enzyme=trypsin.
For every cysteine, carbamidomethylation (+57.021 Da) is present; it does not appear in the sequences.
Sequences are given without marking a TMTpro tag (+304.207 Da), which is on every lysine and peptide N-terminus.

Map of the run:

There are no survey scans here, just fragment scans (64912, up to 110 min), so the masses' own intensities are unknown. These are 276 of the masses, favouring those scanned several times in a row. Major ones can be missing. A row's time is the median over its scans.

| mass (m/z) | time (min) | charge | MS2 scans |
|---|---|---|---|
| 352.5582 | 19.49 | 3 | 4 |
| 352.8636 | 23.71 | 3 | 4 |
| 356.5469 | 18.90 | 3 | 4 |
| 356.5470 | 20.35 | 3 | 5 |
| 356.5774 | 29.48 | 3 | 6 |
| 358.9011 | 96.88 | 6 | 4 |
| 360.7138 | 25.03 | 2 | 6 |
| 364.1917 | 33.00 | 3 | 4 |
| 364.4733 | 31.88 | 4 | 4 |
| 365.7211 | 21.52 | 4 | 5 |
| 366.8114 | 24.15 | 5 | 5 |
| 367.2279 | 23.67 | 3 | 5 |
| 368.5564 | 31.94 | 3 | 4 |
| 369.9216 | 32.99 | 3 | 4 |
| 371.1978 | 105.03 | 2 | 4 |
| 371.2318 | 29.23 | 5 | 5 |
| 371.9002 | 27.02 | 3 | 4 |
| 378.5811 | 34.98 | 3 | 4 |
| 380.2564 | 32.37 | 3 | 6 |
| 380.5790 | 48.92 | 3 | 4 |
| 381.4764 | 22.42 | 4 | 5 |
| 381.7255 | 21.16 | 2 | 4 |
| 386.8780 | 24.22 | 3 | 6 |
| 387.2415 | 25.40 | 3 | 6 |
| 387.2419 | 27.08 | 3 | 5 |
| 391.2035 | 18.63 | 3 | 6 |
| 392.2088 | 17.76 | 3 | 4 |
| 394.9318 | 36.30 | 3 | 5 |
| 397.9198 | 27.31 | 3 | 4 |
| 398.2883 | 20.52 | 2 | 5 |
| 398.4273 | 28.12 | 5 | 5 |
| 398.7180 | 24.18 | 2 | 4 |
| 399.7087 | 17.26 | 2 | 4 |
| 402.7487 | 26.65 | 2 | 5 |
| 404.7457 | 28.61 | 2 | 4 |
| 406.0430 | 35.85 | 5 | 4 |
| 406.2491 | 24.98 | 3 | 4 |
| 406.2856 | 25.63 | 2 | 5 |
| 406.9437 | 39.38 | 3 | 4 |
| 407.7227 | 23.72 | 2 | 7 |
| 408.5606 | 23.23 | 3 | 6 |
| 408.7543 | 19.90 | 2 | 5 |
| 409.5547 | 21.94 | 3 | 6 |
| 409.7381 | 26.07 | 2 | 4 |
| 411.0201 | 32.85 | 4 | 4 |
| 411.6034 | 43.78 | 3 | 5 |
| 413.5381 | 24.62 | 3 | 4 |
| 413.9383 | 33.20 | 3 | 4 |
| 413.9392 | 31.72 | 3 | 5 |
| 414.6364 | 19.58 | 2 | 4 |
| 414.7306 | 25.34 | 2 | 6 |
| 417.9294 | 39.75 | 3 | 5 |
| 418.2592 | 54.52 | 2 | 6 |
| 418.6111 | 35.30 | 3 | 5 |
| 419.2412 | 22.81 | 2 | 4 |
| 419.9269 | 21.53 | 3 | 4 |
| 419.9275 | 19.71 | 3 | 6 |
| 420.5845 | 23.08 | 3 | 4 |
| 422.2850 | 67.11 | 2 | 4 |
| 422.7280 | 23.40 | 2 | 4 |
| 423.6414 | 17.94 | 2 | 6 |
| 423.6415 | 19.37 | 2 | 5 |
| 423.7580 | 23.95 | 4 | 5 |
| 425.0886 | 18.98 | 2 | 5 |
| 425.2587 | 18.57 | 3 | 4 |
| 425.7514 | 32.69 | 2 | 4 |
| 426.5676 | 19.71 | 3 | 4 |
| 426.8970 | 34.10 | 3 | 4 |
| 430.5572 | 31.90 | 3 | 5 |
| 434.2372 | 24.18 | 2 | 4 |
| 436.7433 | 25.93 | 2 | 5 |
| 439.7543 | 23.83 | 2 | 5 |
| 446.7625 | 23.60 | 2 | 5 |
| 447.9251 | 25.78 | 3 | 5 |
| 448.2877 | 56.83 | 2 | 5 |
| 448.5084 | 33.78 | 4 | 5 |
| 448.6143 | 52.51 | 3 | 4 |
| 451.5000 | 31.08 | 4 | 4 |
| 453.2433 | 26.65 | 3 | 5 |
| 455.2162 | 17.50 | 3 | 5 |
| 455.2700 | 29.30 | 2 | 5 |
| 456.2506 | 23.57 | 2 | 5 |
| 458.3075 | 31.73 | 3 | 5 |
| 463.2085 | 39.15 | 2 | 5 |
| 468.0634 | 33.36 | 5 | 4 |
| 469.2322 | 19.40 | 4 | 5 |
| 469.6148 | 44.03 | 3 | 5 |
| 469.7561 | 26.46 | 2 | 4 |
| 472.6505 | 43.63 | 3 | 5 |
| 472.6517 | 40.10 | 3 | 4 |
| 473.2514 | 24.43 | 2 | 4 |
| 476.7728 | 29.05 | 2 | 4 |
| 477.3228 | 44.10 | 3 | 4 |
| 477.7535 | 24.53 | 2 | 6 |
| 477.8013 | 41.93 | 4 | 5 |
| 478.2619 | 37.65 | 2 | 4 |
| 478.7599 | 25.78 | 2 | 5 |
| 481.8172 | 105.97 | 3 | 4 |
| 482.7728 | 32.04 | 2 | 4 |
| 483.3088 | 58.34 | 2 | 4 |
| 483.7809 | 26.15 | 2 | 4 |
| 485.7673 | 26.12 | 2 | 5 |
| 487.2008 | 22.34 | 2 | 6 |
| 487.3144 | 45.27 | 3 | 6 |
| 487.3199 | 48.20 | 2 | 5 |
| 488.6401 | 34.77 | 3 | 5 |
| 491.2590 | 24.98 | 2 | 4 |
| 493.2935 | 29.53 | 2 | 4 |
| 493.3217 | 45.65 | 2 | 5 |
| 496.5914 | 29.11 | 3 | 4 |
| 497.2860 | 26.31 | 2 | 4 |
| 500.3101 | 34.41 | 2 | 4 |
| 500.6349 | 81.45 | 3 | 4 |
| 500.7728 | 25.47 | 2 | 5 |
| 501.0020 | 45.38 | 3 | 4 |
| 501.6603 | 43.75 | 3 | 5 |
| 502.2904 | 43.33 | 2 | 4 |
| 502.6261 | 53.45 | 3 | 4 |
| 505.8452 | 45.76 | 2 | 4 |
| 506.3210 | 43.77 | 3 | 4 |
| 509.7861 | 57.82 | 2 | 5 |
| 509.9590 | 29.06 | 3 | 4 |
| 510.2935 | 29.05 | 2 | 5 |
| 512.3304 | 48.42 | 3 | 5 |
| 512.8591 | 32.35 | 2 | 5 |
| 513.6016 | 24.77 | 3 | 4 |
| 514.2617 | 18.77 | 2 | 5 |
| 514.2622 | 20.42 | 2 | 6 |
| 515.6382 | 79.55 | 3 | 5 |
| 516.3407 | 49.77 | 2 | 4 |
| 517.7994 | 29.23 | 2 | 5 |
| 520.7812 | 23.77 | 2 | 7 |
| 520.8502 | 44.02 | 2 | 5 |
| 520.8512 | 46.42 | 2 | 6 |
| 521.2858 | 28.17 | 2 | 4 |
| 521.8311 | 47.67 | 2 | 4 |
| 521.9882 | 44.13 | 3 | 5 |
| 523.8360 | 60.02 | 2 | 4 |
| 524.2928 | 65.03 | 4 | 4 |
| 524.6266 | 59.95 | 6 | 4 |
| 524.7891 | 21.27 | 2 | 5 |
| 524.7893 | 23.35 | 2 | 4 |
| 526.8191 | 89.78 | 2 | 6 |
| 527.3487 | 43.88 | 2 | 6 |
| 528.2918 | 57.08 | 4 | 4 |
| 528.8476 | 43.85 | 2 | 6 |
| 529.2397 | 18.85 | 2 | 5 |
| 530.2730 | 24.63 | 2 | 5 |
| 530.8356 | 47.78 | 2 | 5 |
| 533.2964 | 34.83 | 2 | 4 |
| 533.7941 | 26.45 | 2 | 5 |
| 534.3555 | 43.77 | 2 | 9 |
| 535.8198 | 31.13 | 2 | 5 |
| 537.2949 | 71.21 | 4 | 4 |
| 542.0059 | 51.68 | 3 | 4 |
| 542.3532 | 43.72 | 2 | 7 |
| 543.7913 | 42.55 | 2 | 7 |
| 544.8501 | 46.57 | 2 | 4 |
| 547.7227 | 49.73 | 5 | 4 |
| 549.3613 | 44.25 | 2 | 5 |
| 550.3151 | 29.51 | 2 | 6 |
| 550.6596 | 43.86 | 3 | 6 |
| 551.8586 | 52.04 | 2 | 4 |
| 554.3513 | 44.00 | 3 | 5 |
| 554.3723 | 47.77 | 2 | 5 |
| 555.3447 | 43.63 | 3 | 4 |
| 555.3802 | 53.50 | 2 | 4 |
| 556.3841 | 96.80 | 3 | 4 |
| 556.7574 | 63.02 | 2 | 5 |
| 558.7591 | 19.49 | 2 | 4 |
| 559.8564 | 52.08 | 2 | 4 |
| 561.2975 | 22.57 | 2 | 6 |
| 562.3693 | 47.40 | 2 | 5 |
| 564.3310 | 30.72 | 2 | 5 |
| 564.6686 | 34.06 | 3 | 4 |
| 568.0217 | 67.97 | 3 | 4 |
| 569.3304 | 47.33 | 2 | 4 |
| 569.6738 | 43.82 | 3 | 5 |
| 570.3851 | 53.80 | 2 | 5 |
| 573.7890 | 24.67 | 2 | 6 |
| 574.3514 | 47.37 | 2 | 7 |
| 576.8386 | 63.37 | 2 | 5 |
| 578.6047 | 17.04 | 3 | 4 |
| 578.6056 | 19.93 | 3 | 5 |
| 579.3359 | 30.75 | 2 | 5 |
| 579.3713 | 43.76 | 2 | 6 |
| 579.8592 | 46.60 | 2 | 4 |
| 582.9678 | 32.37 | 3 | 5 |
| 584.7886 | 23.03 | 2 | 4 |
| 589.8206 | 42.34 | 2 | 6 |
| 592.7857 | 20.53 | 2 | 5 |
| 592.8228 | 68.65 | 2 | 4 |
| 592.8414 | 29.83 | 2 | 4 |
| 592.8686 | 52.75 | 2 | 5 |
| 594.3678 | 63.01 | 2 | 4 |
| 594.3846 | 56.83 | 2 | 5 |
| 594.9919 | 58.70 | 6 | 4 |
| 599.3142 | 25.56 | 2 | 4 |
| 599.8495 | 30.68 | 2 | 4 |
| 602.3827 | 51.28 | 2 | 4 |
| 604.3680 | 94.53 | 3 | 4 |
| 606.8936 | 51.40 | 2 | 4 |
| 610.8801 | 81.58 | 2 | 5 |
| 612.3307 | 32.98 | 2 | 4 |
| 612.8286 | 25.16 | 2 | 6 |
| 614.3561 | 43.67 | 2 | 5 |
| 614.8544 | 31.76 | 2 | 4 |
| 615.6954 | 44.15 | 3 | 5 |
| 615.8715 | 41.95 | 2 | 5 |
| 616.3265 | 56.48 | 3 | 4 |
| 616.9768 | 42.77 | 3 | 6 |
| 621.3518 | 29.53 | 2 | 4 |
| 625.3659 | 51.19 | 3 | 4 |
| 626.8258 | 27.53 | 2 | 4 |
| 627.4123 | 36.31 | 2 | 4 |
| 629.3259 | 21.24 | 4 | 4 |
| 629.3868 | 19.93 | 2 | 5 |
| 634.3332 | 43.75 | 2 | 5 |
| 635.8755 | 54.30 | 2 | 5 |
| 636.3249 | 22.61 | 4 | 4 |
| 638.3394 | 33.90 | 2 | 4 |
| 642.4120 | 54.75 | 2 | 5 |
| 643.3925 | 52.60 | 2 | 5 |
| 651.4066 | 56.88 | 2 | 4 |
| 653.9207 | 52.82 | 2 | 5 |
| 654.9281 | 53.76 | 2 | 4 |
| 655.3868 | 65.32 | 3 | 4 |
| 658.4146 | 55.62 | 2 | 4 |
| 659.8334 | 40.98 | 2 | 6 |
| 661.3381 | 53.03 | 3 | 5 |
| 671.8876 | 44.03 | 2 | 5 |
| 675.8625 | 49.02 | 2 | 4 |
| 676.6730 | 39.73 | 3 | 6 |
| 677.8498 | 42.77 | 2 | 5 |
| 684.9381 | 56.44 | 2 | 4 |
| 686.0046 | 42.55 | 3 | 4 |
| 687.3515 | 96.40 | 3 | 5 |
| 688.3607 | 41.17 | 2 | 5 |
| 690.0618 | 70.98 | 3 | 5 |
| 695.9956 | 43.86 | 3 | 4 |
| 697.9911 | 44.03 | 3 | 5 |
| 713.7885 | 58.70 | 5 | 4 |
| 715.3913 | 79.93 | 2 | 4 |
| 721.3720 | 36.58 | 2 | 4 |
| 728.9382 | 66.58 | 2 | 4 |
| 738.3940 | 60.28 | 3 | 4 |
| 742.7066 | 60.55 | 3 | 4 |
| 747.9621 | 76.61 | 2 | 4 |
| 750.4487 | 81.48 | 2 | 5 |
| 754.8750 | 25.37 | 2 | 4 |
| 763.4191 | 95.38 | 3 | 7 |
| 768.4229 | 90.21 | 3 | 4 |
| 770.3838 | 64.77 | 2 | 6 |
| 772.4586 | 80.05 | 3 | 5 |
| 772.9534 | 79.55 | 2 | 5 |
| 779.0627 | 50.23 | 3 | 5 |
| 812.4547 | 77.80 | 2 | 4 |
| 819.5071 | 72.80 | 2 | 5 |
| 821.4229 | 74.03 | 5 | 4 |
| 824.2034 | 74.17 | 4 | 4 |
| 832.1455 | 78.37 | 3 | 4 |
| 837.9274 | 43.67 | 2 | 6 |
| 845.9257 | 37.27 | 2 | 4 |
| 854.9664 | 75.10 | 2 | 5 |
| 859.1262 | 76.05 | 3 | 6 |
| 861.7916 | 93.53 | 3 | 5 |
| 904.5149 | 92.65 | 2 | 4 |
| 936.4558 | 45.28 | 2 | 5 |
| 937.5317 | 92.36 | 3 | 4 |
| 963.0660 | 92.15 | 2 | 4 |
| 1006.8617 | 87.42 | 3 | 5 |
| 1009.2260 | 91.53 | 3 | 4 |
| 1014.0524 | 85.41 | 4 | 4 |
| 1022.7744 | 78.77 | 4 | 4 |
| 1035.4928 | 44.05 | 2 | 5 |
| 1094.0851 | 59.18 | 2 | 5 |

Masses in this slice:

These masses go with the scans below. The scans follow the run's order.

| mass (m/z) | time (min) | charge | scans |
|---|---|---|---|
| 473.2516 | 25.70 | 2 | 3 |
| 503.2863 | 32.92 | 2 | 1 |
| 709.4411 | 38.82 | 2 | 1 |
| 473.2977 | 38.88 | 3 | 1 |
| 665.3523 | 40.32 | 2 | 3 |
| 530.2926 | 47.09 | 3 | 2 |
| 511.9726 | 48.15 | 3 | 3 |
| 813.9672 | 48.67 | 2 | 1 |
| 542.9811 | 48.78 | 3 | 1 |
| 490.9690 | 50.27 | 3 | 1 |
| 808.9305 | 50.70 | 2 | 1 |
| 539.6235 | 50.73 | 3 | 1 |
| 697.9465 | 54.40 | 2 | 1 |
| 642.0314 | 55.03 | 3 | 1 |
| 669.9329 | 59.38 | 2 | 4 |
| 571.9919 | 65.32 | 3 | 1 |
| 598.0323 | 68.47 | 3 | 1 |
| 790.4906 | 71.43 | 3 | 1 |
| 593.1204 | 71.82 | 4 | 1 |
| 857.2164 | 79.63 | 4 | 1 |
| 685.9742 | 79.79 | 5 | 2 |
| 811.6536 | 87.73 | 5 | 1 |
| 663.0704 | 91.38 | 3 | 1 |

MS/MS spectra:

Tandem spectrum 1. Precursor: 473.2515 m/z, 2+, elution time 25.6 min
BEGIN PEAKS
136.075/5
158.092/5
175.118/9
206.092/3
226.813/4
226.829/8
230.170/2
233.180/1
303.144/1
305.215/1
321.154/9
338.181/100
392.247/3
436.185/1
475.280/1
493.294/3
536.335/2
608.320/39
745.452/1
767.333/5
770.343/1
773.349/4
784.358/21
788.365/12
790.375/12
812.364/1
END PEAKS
Best match: unassigned

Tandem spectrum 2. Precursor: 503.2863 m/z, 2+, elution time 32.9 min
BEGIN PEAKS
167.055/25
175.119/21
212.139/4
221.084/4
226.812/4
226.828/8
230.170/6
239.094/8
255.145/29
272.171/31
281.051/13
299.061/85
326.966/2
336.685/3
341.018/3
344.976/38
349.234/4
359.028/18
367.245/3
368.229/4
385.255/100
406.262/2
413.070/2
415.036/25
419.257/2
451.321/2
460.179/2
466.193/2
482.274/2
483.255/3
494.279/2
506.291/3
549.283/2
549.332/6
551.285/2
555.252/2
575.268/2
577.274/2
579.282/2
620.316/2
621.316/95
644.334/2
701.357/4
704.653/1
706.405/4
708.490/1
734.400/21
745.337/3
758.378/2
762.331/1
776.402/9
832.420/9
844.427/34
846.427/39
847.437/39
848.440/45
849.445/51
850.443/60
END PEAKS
Best match: GGSDIPR (confidence 99%)
Peaks accounted for:
175.12: y1
255.15: y2-NH3
272.17: y2
367.25: y3-H2O
368.23: y3-NH3
385.26: y3
419.26: b2
482.27: y4-H2O
483.26: y4-NH3
494.28: parent-H2O++
506.29: b3
621.32: b4
644.33: y6
706.41: a5
734.40: b5

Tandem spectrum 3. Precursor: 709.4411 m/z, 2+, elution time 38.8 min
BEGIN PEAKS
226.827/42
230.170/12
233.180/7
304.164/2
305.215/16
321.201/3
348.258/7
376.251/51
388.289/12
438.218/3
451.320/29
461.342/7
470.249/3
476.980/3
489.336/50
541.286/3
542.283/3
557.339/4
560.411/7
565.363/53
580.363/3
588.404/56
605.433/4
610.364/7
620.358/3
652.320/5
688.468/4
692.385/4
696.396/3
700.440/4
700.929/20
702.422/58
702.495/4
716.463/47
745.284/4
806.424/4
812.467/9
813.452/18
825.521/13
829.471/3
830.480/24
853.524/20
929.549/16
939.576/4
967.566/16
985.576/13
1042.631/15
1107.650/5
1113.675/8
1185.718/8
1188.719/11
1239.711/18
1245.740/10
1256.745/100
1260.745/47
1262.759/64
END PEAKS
Best match: ALVQHNK (confidence 99%)
Peaks accounted for:
305.22: tag ion
348.26: a1
376.25: b1
451.32: y1
461.34: a2
489.34: b2
560.41: a3
565.36: y2
588.40: b3
688.47: a4
700.44: parent-H2O++
700.93: parent-NH3++
702.42: y3
716.46: b4
812.47: y4-H2O
813.45: y4-NH3
825.52: a5
830.48: y4
853.52: b5
929.55: y5
939.58: a6
967.57: b6
1042.63: y6

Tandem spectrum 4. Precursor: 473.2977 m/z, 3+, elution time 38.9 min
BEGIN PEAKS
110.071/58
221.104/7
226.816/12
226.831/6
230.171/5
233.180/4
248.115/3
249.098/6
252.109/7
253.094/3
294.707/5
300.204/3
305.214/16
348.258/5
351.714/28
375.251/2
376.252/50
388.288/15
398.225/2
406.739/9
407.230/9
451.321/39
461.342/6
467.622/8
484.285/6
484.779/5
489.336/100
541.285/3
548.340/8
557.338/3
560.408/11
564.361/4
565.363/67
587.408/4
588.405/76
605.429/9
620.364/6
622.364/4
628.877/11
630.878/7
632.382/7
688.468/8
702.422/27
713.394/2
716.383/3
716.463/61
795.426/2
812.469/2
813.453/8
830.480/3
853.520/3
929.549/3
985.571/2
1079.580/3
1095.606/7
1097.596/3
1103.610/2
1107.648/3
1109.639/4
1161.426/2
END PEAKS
Same neutral mass as scan 3, at another charge and at about the same time. Shared peaks include scan 3's b3, b4, b5, y1, y2, y3, y4 and y5.
Best match: ALVQHNK (confidence 99%)
Peaks accounted for:
110.07: Imm-H
252.11: int HN
305.21: tag ion
348.26: a1
351.71: y3++
376.25: b1
407.23: y4-NH3++
451.32: y1
461.34: a2
467.62: parent-NH3+++
484.29: b6++
489.34: b2
548.34: y2-NH3
560.41: a3
565.36: y2
588.41: b3
688.47: a4
702.42: y3
716.46: b4
812.47: y4-H2O
813.45: y4-NH3
830.48: y4
853.52: b5
929.55: y5

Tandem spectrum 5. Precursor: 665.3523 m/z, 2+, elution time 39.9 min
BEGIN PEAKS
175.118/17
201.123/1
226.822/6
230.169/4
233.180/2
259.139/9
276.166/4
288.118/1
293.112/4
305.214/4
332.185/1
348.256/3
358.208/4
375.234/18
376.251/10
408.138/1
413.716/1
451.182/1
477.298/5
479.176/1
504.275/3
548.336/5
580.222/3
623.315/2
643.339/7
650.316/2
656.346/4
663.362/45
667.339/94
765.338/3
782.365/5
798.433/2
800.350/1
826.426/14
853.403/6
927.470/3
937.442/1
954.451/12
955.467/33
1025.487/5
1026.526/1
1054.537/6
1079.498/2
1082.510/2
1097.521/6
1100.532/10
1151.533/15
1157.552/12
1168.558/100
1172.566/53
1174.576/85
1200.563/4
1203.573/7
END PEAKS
Best match: ATADYEVTR (confidence 99%)
Peaks accounted for:
175.12: y1
201.12: int VT
259.14: y2-NH3
276.17: y2
288.12: int TAD
293.11: int YE
305.21: tag ion
348.26: a1
358.21: y3-NH3
375.23: y3
376.25: b1
408.14: int DYE
451.18: int TADY
477.30: b2
479.18: int ADYE
504.28: y4
548.34: b3
650.32: y5-NH3
656.35: parent-H2O++
663.36: b4
667.34: y5
765.34: y6-NH3
782.37: y6
798.43: a5
826.43: b5
853.40: y7
927.47: a6
954.45: y8
955.47: b6
1054.54: b7

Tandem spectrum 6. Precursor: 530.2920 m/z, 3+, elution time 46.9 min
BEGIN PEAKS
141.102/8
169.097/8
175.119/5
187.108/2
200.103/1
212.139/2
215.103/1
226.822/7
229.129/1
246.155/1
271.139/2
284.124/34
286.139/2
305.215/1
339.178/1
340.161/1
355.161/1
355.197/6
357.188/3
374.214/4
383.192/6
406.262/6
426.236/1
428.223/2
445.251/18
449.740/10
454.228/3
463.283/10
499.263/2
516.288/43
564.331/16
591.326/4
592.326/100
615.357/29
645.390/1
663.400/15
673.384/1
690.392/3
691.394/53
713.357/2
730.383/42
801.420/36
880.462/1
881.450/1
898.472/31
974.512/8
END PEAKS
Best match: TGEVPADVAAQAR (confidence 99%)
Peaks accounted for:
141.10: int PA-CO
169.10: int PA
175.12: y1
187.11: int DV-CO
200.10: int AQ
215.10: int DV
229.13: y2-NH3
246.16: y2
271.14: int AAQ
284.12: int PAD
286.14: int GEV
305.22: tag ion
357.19: y3-NH3
374.21: y3
383.19: int GEVP
406.26: b1
428.22: y4-NH3
445.25: y4
449.74: y9++
454.23: int PADVA
463.28: b2
499.26: y5-NH3
516.29: y5
564.33: a3
592.33: b3
615.36: y6
663.40: a4
673.38: b4-H2O
691.39: b4
713.36: y7-NH3
730.38: y7
801.42: y8
880.46: y9-H2O
881.45: y9-NH3
898.47: y9
974.51: b7

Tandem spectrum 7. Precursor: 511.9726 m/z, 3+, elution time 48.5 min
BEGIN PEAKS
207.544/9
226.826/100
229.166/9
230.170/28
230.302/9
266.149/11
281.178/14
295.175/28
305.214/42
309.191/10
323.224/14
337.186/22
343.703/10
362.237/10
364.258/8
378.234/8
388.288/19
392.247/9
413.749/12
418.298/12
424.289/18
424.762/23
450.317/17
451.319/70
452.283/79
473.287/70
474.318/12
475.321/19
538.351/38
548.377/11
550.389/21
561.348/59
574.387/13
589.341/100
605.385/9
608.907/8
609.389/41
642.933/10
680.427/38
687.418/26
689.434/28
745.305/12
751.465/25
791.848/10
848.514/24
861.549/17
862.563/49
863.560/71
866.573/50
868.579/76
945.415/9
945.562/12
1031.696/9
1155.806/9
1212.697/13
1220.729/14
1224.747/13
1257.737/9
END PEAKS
Best match: FHPPAAASK (confidence 99%)
Peaks accounted for:
266.15: int PPA
295.18: b2++
305.21: tag ion
337.19: int PPAA
343.70: b3++
424.29: a1
424.76: y6++
451.32: y1
452.28: b1
473.29: y7++
538.35: y2
561.35: a2
589.34: b2
609.39: y3
680.43: y4
751.47: y5
848.51: y6
945.56: y7

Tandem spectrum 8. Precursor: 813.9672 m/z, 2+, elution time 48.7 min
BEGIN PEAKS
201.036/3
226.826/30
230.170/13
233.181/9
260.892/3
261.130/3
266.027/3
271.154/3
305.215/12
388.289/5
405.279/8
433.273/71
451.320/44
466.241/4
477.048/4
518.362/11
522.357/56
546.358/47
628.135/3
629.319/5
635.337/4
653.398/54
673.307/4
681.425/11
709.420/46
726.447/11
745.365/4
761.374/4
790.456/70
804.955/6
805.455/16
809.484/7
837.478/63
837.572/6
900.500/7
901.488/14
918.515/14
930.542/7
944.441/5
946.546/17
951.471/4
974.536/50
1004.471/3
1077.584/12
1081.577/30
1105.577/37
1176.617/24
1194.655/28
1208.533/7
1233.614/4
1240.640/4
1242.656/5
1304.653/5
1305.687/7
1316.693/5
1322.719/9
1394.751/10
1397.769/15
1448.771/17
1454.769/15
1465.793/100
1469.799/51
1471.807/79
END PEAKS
Best match: QLYQHMAK (confidence 99%)
Peaks accounted for:
305.22: tag ion
405.28: a1
433.27: b1
451.32: y1
518.36: a2
522.36: y2
546.36: b2
653.40: y3
681.43: a3
709.42: b3
790.46: y4
804.96: parent-H2O++
805.46: parent-NH3++
809.48: a4
837.48: b4
901.49: y5-NH3
918.52: y5
946.55: a5
974.54: b5
1077.58: a6
1081.58: y6
1105.58: b6
1176.62: b7
1194.66: y7

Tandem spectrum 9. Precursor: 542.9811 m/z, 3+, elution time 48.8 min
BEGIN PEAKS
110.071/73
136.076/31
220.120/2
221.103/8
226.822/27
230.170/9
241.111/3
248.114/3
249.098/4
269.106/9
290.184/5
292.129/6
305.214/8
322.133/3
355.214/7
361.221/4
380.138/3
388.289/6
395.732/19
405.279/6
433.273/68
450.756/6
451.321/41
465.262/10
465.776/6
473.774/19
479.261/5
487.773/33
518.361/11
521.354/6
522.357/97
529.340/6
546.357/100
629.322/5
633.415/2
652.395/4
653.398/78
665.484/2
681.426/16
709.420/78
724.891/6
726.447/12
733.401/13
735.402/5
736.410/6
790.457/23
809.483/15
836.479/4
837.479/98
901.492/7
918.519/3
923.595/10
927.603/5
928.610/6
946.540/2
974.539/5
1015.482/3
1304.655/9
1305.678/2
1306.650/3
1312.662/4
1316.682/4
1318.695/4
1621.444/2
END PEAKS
Same neutral mass as scan 8, at another charge and at about the same time. The peaks in common include that scan's b3, b4, b5, y1, y2, y3, y4 and y5.
Best match: QLYQHMAK (confidence 99%)
Peaks accounted for:
110.07: Imm-H
136.08: Imm-Y
241.11: int HM-CO
269.11: int HM
292.13: int YQ
305.21: tag ion
395.73: y4++
405.28: a1
433.27: b1
451.32: y1
479.26: b5-NH3++
487.77: b5++
518.36: a2
522.36: y2
546.36: b2
653.40: y3
681.43: a3
709.42: b3
790.46: y4
809.48: a4
837.48: b4
901.49: y5-NH3
918.52: y5
946.54: a5
974.54: b5

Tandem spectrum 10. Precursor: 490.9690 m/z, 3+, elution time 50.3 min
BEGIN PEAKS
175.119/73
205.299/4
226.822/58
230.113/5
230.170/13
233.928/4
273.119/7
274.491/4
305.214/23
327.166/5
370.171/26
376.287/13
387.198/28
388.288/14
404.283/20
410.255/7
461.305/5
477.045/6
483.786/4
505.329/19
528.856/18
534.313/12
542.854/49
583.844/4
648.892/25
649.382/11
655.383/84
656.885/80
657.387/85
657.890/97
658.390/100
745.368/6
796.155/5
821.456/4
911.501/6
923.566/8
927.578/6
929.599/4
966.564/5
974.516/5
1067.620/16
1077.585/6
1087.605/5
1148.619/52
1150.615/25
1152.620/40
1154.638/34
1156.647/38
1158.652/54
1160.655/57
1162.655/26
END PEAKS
Best match: VTFKPDR (confidence 99%)
Peaks accounted for:
175.12: y1
273.12: y2-NH3
305.21: tag ion
370.17: y3-NH3
376.29: a1
387.20: y3
404.28: b1
410.26: y4++
483.79: y5++
505.33: b2
534.31: y6++
542.85: b4++
648.89: b6++
966.56: y5
1067.62: y6

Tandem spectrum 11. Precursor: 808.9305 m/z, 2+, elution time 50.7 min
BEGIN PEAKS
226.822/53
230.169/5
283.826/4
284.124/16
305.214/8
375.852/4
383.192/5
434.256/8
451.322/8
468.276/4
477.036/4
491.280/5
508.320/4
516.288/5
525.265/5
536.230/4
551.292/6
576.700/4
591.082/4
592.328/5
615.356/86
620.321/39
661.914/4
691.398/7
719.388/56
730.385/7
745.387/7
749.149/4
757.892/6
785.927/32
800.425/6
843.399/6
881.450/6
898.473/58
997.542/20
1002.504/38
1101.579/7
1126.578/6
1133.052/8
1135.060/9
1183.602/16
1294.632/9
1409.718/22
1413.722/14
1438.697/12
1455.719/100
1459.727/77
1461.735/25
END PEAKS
Against scan 6, this peptide measures about 27.99 Da heavier. Shared peaks include that scan's y5, y6, y7 and y9. Shifted by that mass: scan 6's b1 to 434.26, b2 to 491.28, b3 to 620.32, b4 to 719.39, b7 to 1002.50.
Best match: T(+27.99)GEVPADVAAQAR (confidence 90%)
Peaks accounted for:
284.12: int PAD
305.21: tag ion
383.19: int GEVP
434.26: b1
491.28: b2
516.29: y5
525.27: int PADVAA
592.33: a3
615.36: y6
620.32: b3
691.40: a4
719.39: b4
730.39: y7
800.43: parent-NH3++
881.45: y9-NH3
898.47: y9
997.54: y10
1002.50: b7
1101.58: b8
1126.58: y11
1183.60: y12

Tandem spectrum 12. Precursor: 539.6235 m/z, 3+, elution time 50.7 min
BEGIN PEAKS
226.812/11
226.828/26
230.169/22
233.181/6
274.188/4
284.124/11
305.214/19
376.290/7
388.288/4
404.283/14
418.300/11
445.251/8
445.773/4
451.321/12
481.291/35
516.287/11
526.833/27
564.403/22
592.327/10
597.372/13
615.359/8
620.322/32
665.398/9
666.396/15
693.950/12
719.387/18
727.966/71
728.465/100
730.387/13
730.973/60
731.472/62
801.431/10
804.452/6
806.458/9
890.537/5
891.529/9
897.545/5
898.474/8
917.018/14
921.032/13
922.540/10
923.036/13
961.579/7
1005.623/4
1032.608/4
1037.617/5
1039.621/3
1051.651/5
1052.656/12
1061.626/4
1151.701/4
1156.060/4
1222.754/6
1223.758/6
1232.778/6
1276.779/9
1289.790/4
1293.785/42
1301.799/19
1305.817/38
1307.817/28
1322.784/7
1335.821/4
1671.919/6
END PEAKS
Best match: T(+27.99)GEVPADVAAQAR (confidence 40%)
Peaks accounted for:
305.21: tag ion
445.25: y4
516.29: y5
592.33: a3
615.36: y6
620.32: b3
719.39: b4
730.39: y7
801.43: y8
898.47: y9

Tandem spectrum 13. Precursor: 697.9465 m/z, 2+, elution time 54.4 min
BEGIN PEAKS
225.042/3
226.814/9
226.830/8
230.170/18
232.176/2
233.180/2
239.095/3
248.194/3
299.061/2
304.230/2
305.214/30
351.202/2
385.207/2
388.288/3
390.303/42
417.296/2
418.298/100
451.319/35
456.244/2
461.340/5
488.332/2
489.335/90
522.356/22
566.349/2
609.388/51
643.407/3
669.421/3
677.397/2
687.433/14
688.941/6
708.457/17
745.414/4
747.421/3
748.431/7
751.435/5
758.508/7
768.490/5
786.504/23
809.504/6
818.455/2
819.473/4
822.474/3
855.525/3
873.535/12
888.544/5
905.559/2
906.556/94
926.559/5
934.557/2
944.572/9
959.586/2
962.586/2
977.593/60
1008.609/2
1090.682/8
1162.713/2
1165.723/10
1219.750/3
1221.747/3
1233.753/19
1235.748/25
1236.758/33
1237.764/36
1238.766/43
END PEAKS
Best match: IAPTVSAK (confidence 99%)
Peaks accounted for:
305.21: tag ion
385.21: int PTVS
390.30: a1
418.30: b1
451.32: y1
456.24: int PTVSA
461.34: a2
489.34: b2
522.36: y2
609.39: y3
669.42: b4-H2O
687.43: b4
688.94: parent-H2O++
708.46: y4
758.51: a5
768.49: b5-H2O
786.50: b5
809.50: y5
855.53: b6-H2O
873.54: b6
888.54: y6-H2O
906.56: y6
926.56: b7-H2O
944.57: b7
959.59: y7-H2O
977.59: y7

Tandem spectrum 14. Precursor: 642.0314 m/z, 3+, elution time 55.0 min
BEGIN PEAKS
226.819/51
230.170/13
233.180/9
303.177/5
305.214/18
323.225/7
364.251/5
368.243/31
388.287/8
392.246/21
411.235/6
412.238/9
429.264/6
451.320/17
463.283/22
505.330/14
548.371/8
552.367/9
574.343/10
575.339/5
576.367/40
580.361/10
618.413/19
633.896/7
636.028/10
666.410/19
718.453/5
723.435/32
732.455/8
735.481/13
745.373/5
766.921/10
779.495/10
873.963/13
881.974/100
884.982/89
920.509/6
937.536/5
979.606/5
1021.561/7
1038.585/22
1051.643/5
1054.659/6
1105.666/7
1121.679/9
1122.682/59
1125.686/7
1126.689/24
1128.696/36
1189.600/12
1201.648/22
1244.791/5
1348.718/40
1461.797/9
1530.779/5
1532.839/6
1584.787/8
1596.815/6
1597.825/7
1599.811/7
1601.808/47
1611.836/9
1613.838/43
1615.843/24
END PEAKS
Best match: SAIFYTSDKQR (confidence 99%)
Peaks accounted for:
303.18: y2
305.21: tag ion
364.25: a1
368.24: y3++
392.25: b1
463.28: b2
548.37: a3
576.37: b3
636.03: parent-H2O+++
718.45: y3-NH3
723.44: b4
735.48: y3
766.92: y10++
920.51: y5-NH3
937.54: y5
1021.56: y6-NH3
1038.59: y6
1189.60: b8
1201.65: y7
1348.72: y8
1461.80: y9
1532.84: y10

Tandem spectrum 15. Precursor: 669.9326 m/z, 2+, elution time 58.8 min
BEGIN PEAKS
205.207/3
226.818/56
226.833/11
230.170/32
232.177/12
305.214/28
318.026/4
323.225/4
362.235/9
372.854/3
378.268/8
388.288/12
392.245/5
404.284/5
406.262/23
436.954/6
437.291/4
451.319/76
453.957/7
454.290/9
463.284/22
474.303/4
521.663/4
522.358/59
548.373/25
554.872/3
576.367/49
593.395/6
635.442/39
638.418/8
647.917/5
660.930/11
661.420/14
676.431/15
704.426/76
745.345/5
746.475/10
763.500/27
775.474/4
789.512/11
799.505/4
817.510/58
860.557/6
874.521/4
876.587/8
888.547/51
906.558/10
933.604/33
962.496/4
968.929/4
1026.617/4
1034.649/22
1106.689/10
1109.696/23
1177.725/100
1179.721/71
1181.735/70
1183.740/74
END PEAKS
Best match: TGLQLAK (confidence 99%)
Peaks accounted for:
305.21: tag ion
378.27: a1
406.26: b1
451.32: y1
463.28: b2
522.36: y2
548.37: a3
576.37: b3
635.44: y3
660.93: parent-H2O++
661.42: parent-NH3++
676.43: a4
704.43: b4
746.48: y4-NH3
763.50: y4
789.51: a5
799.51: b5-H2O
817.51: b5
860.56: a6
876.59: y5
888.55: b6
933.60: y6

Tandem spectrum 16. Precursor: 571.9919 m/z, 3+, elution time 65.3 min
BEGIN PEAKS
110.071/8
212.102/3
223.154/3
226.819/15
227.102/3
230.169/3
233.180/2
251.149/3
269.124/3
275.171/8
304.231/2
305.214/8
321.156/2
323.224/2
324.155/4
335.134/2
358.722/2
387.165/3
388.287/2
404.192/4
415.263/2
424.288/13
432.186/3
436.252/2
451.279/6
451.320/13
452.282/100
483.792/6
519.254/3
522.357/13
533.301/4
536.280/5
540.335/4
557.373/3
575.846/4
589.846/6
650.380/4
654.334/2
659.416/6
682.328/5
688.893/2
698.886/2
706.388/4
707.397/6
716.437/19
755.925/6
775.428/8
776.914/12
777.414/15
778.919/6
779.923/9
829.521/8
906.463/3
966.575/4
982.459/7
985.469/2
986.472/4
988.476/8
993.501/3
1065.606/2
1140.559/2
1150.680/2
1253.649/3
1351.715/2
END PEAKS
Best match: RLFSEAGLPTYR (confidence 90%)
Peaks accounted for:
305.21: tag ion
321.16: y2-NH3
519.25: y4-NH3
533.30: b7++
536.28: y4
557.37: b2-NH3
589.85: b8++
688.89: b10++
706.39: y6
777.41: y7
906.46: y8
993.50: y9
1065.61: b7
1140.56: y10
1253.65: y11
Probable co-eluting peptide: FPPEPNGYLHLGHAK (4+), giving y1 451.32, y2 522.36, y3 659.42, y4 716.44, b4 775.43, y5 829.52, y6 966.58

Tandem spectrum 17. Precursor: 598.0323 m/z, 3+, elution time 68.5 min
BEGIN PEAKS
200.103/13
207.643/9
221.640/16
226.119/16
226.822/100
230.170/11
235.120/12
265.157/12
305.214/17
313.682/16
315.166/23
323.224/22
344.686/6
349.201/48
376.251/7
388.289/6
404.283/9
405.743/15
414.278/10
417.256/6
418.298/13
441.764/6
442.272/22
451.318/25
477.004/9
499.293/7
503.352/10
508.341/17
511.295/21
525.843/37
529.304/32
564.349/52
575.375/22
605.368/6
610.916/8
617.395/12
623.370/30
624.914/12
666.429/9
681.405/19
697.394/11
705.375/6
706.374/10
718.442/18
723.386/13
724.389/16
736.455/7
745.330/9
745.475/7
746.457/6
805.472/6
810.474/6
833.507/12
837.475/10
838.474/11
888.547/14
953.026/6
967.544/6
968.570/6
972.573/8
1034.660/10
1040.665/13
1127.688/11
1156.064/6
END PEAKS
Best match: VVNTLGAPIDGK (confidence 99%)
Peaks accounted for:
305.21: tag ion
404.28: b1
417.26: y5++
451.32: y1
503.35: b2
508.34: y2
617.40: b3
623.37: y3
718.44: b4
736.46: y4
833.51: y5
888.55: b6

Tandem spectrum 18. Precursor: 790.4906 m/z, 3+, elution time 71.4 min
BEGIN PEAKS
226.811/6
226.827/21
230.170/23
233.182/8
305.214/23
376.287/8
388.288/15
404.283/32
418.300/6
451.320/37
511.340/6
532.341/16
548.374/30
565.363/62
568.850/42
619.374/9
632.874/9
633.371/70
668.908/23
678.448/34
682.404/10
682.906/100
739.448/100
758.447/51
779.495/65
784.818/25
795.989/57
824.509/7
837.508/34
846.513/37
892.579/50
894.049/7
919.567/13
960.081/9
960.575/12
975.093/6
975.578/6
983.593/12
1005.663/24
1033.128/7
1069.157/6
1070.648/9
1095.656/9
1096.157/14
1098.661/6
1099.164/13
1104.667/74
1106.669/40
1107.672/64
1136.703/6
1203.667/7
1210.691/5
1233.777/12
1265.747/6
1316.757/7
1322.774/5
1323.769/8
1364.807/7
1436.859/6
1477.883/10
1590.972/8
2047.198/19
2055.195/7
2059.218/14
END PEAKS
Best match: VQGKDEVILTLNK (confidence 99%)
Peaks accounted for:
305.21: tag ion
376.29: a1
404.28: b1
451.32: y1
511.34: b4++
532.34: b2
565.36: y2
568.85: b5++
633.37: b6++
678.45: y3
682.91: b7++
739.45: b8++
779.50: y4
784.82: parent-NH3+++
795.99: b9++
837.51: b10-H2O++
846.51: b10++
892.58: y5
894.05: b11-H2O++
919.57: y11++
960.08: b12++
960.58: b12++ isotope
983.59: y12++
1005.66: y6
1136.70: b5
1233.78: y8
1265.75: b6
1364.81: b7
1477.88: b8
1590.97: b9

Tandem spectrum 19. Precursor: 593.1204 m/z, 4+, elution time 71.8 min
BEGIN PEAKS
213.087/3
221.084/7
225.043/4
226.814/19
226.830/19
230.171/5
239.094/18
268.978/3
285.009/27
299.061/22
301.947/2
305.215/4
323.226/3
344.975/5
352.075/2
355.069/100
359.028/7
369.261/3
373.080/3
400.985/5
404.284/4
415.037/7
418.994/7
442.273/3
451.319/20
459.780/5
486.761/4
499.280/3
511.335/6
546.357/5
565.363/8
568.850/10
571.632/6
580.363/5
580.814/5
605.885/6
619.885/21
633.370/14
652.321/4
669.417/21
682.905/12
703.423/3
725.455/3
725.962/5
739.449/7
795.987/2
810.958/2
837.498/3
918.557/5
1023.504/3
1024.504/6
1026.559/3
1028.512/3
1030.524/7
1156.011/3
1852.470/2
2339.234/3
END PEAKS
The same neutral mass as scan 18, in a different charge state and at about the same time. Recurring here: scan 18's b4++, b5++, b6++, b7++, b8++, b9++, y1 and y2.
Best match: VQGKDEVILTLNK (confidence 99%)
Peaks accounted for:
305.22: tag ion
404.28: b1
451.32: y1
511.34: b4++
565.36: y2
568.85: b5++
633.37: b6++
682.91: b7++
739.45: b8++
795.99: b9++
837.50: b10-H2O++

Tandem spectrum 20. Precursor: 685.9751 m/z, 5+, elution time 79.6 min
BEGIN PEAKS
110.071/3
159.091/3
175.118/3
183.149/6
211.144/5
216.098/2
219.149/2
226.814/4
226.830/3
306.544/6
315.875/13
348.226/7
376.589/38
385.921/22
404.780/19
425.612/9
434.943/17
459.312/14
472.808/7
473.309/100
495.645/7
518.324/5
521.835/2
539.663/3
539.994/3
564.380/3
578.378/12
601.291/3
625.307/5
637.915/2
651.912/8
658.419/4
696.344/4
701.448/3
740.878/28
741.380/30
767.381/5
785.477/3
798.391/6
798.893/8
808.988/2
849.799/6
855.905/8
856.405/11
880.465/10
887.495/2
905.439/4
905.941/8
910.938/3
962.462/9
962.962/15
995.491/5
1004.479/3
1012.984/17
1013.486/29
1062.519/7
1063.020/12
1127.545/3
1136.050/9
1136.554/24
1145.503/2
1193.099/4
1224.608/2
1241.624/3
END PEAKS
Best match: AKHPLFVTNVDDTRLDDIAAWTYR (confidence 99%)
Peaks accounted for:
110.07: Imm-H
159.09: Imm-W
175.12: y1
183.15: int PL-CO
211.14: int PL
216.10: int TN
315.88: b3+++
348.23: b4+++
385.92: b5+++
404.78: b2++
434.94: b6+++
473.31: b3++
521.84: b4++
539.66: b9+++
539.99: b9+++ isotope
578.38: b5++
625.31: y4
651.91: b6++
696.34: y5
701.45: b7++
740.88: y12++
741.38: y12++ isotope
767.38: y6
798.39: y13++
798.89: y13++ isotope
808.99: b9++
855.91: y14++
856.41: y14++ isotope
880.47: y7
905.44: y15++
905.94: y15++ isotope
962.46: y16++
962.96: y16++ isotope
995.49: y8
1004.48: y17-NH3++
1012.98: y17++
1013.49: y17++ isotope
1062.52: y18++
1063.02: y18++ isotope
1127.55: y19-NH3++
1136.05: y19++
1136.55: y19++ isotope

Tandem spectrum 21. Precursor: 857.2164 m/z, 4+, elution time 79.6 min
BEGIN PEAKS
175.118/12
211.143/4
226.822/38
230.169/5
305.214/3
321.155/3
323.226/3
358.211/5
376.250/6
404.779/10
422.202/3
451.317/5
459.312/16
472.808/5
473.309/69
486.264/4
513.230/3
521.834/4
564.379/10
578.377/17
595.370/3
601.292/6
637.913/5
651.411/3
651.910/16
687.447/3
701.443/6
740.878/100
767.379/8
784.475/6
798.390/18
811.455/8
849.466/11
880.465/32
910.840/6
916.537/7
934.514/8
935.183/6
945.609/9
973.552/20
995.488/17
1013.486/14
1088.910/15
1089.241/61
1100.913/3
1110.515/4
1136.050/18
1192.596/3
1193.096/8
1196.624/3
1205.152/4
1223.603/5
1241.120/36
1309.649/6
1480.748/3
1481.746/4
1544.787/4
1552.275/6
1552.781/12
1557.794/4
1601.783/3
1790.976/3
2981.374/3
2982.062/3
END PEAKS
The same neutral mass as scan 20, in a different charge state and at about the same time. The peaks in common include scan 20's b7++, y1, y6, y7, y8, y12++, y13++ and y19++.
Best match: AKHPLFVTNVDDTRLDDIAAWTYR (confidence 99%)
Peaks accounted for:
175.12: y1
211.14: int PL
305.21: tag ion
321.16: y2-NH3
358.21: int PLF
376.25: b1
404.78: b2++
422.20: y3-NH3
473.31: b3++
486.26: int DTRL
521.83: b4++
578.38: b5++
651.91: b6++
701.44: b7++
740.88: y12++
767.38: y6
798.39: y13++
849.47: b17+++
880.47: y7
910.84: b19+++
934.51: b20+++
945.61: b3
973.55: b12++
995.49: y8
1110.52: y9
1136.05: y19++
1192.60: y20++
1193.10: y20++ isotope
1223.60: y10
1241.12: y21++
1309.65: y22++
1480.75: y12
1481.75: y12 isotope

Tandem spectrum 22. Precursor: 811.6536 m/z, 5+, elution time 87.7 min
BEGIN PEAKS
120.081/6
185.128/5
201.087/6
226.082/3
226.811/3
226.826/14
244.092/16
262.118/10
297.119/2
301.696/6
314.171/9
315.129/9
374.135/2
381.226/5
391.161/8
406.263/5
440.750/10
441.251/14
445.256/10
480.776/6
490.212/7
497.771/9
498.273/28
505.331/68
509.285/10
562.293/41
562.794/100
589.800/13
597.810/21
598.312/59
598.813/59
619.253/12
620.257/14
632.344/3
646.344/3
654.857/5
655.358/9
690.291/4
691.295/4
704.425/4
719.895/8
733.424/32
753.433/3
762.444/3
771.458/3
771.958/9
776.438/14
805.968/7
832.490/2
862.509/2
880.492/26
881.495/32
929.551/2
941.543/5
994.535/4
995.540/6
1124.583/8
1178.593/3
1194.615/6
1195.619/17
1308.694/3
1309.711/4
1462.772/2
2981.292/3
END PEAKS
Best match: NTAIGAGAGALGGAVLTDGSTLGTLGGAAVGGVIGHQVGK (confidence 60%)
Peaks accounted for:
704.43: b4
805.97: y15++
832.49: b6
862.51: y16++
929.55: y6
941.54: y18++

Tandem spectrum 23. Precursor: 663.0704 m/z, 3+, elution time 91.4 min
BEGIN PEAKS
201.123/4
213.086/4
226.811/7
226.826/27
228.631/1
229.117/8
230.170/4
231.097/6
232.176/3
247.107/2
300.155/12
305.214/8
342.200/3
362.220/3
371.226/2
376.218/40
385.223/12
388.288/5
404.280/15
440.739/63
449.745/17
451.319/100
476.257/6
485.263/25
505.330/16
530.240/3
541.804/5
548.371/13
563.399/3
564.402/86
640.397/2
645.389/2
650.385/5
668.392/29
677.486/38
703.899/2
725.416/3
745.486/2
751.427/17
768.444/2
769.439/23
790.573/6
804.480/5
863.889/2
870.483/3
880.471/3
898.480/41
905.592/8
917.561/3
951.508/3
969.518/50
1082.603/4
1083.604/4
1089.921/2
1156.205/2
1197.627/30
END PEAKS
Best match: VTYTEAIDILLK (confidence 99%)
Peaks accounted for:
201.12: int ID-CO
213.09: int TE-H2O
229.12: int ID
231.10: int TE
300.16: int AID
305.21: tag ion
342.20: int IDI
404.28: b1
451.32: y1
505.33: b2
564.40: y2
640.40: a3
650.39: b3-H2O
668.39: b3
677.49: y3
751.43: b4-H2O
769.44: b4
790.57: y4
870.48: a5
880.47: b5-H2O
898.48: b5
905.59: y5
951.51: b6-H2O
969.52: b6
1082.60: b7
1083.60: b7 isotope
1197.63: b8

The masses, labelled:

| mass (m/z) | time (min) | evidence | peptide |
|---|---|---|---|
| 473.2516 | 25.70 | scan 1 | not assigned |
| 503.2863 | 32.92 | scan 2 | GGSDIPR |
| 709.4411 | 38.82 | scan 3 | ALVQHNK |
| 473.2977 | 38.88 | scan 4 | ALVQHNK |
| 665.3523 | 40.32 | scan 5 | ATADYEVTR |
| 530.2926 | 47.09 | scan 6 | TGEVPADVAAQAR |
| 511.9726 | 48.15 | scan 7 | FHPPAAASK |
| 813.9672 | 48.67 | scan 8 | QLYQHMAK |
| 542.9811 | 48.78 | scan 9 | QLYQHMAK |
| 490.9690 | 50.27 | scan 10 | VTFKPDR |
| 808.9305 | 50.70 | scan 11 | T(+27.99)GEVPADVAAQAR |
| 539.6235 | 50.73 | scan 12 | T(+27.99)GEVPADVAAQAR (only a guess) |
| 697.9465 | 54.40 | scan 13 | IAPTVSAK |
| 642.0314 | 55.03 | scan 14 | SAIFYTSDKQR |
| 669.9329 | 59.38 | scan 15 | TGLQLAK |
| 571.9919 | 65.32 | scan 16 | RLFSEAGLPTYR |
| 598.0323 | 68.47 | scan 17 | VVNTLGAPIDGK |
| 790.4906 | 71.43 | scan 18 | VQGKDEVILTLNK |
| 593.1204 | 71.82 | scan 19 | VQGKDEVILTLNK |
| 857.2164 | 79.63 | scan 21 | AKHPLFVTNVDDTRLDDIAAWTYR |
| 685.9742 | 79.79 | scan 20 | AKHPLFVTNVDDTRLDDIAAWTYR |
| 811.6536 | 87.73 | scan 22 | NTAIGAGAGALGGAVLTDGSTLGTLGGAAVGGVIGHQVGK (uncertain) |
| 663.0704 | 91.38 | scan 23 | VTYTEAIDILLK |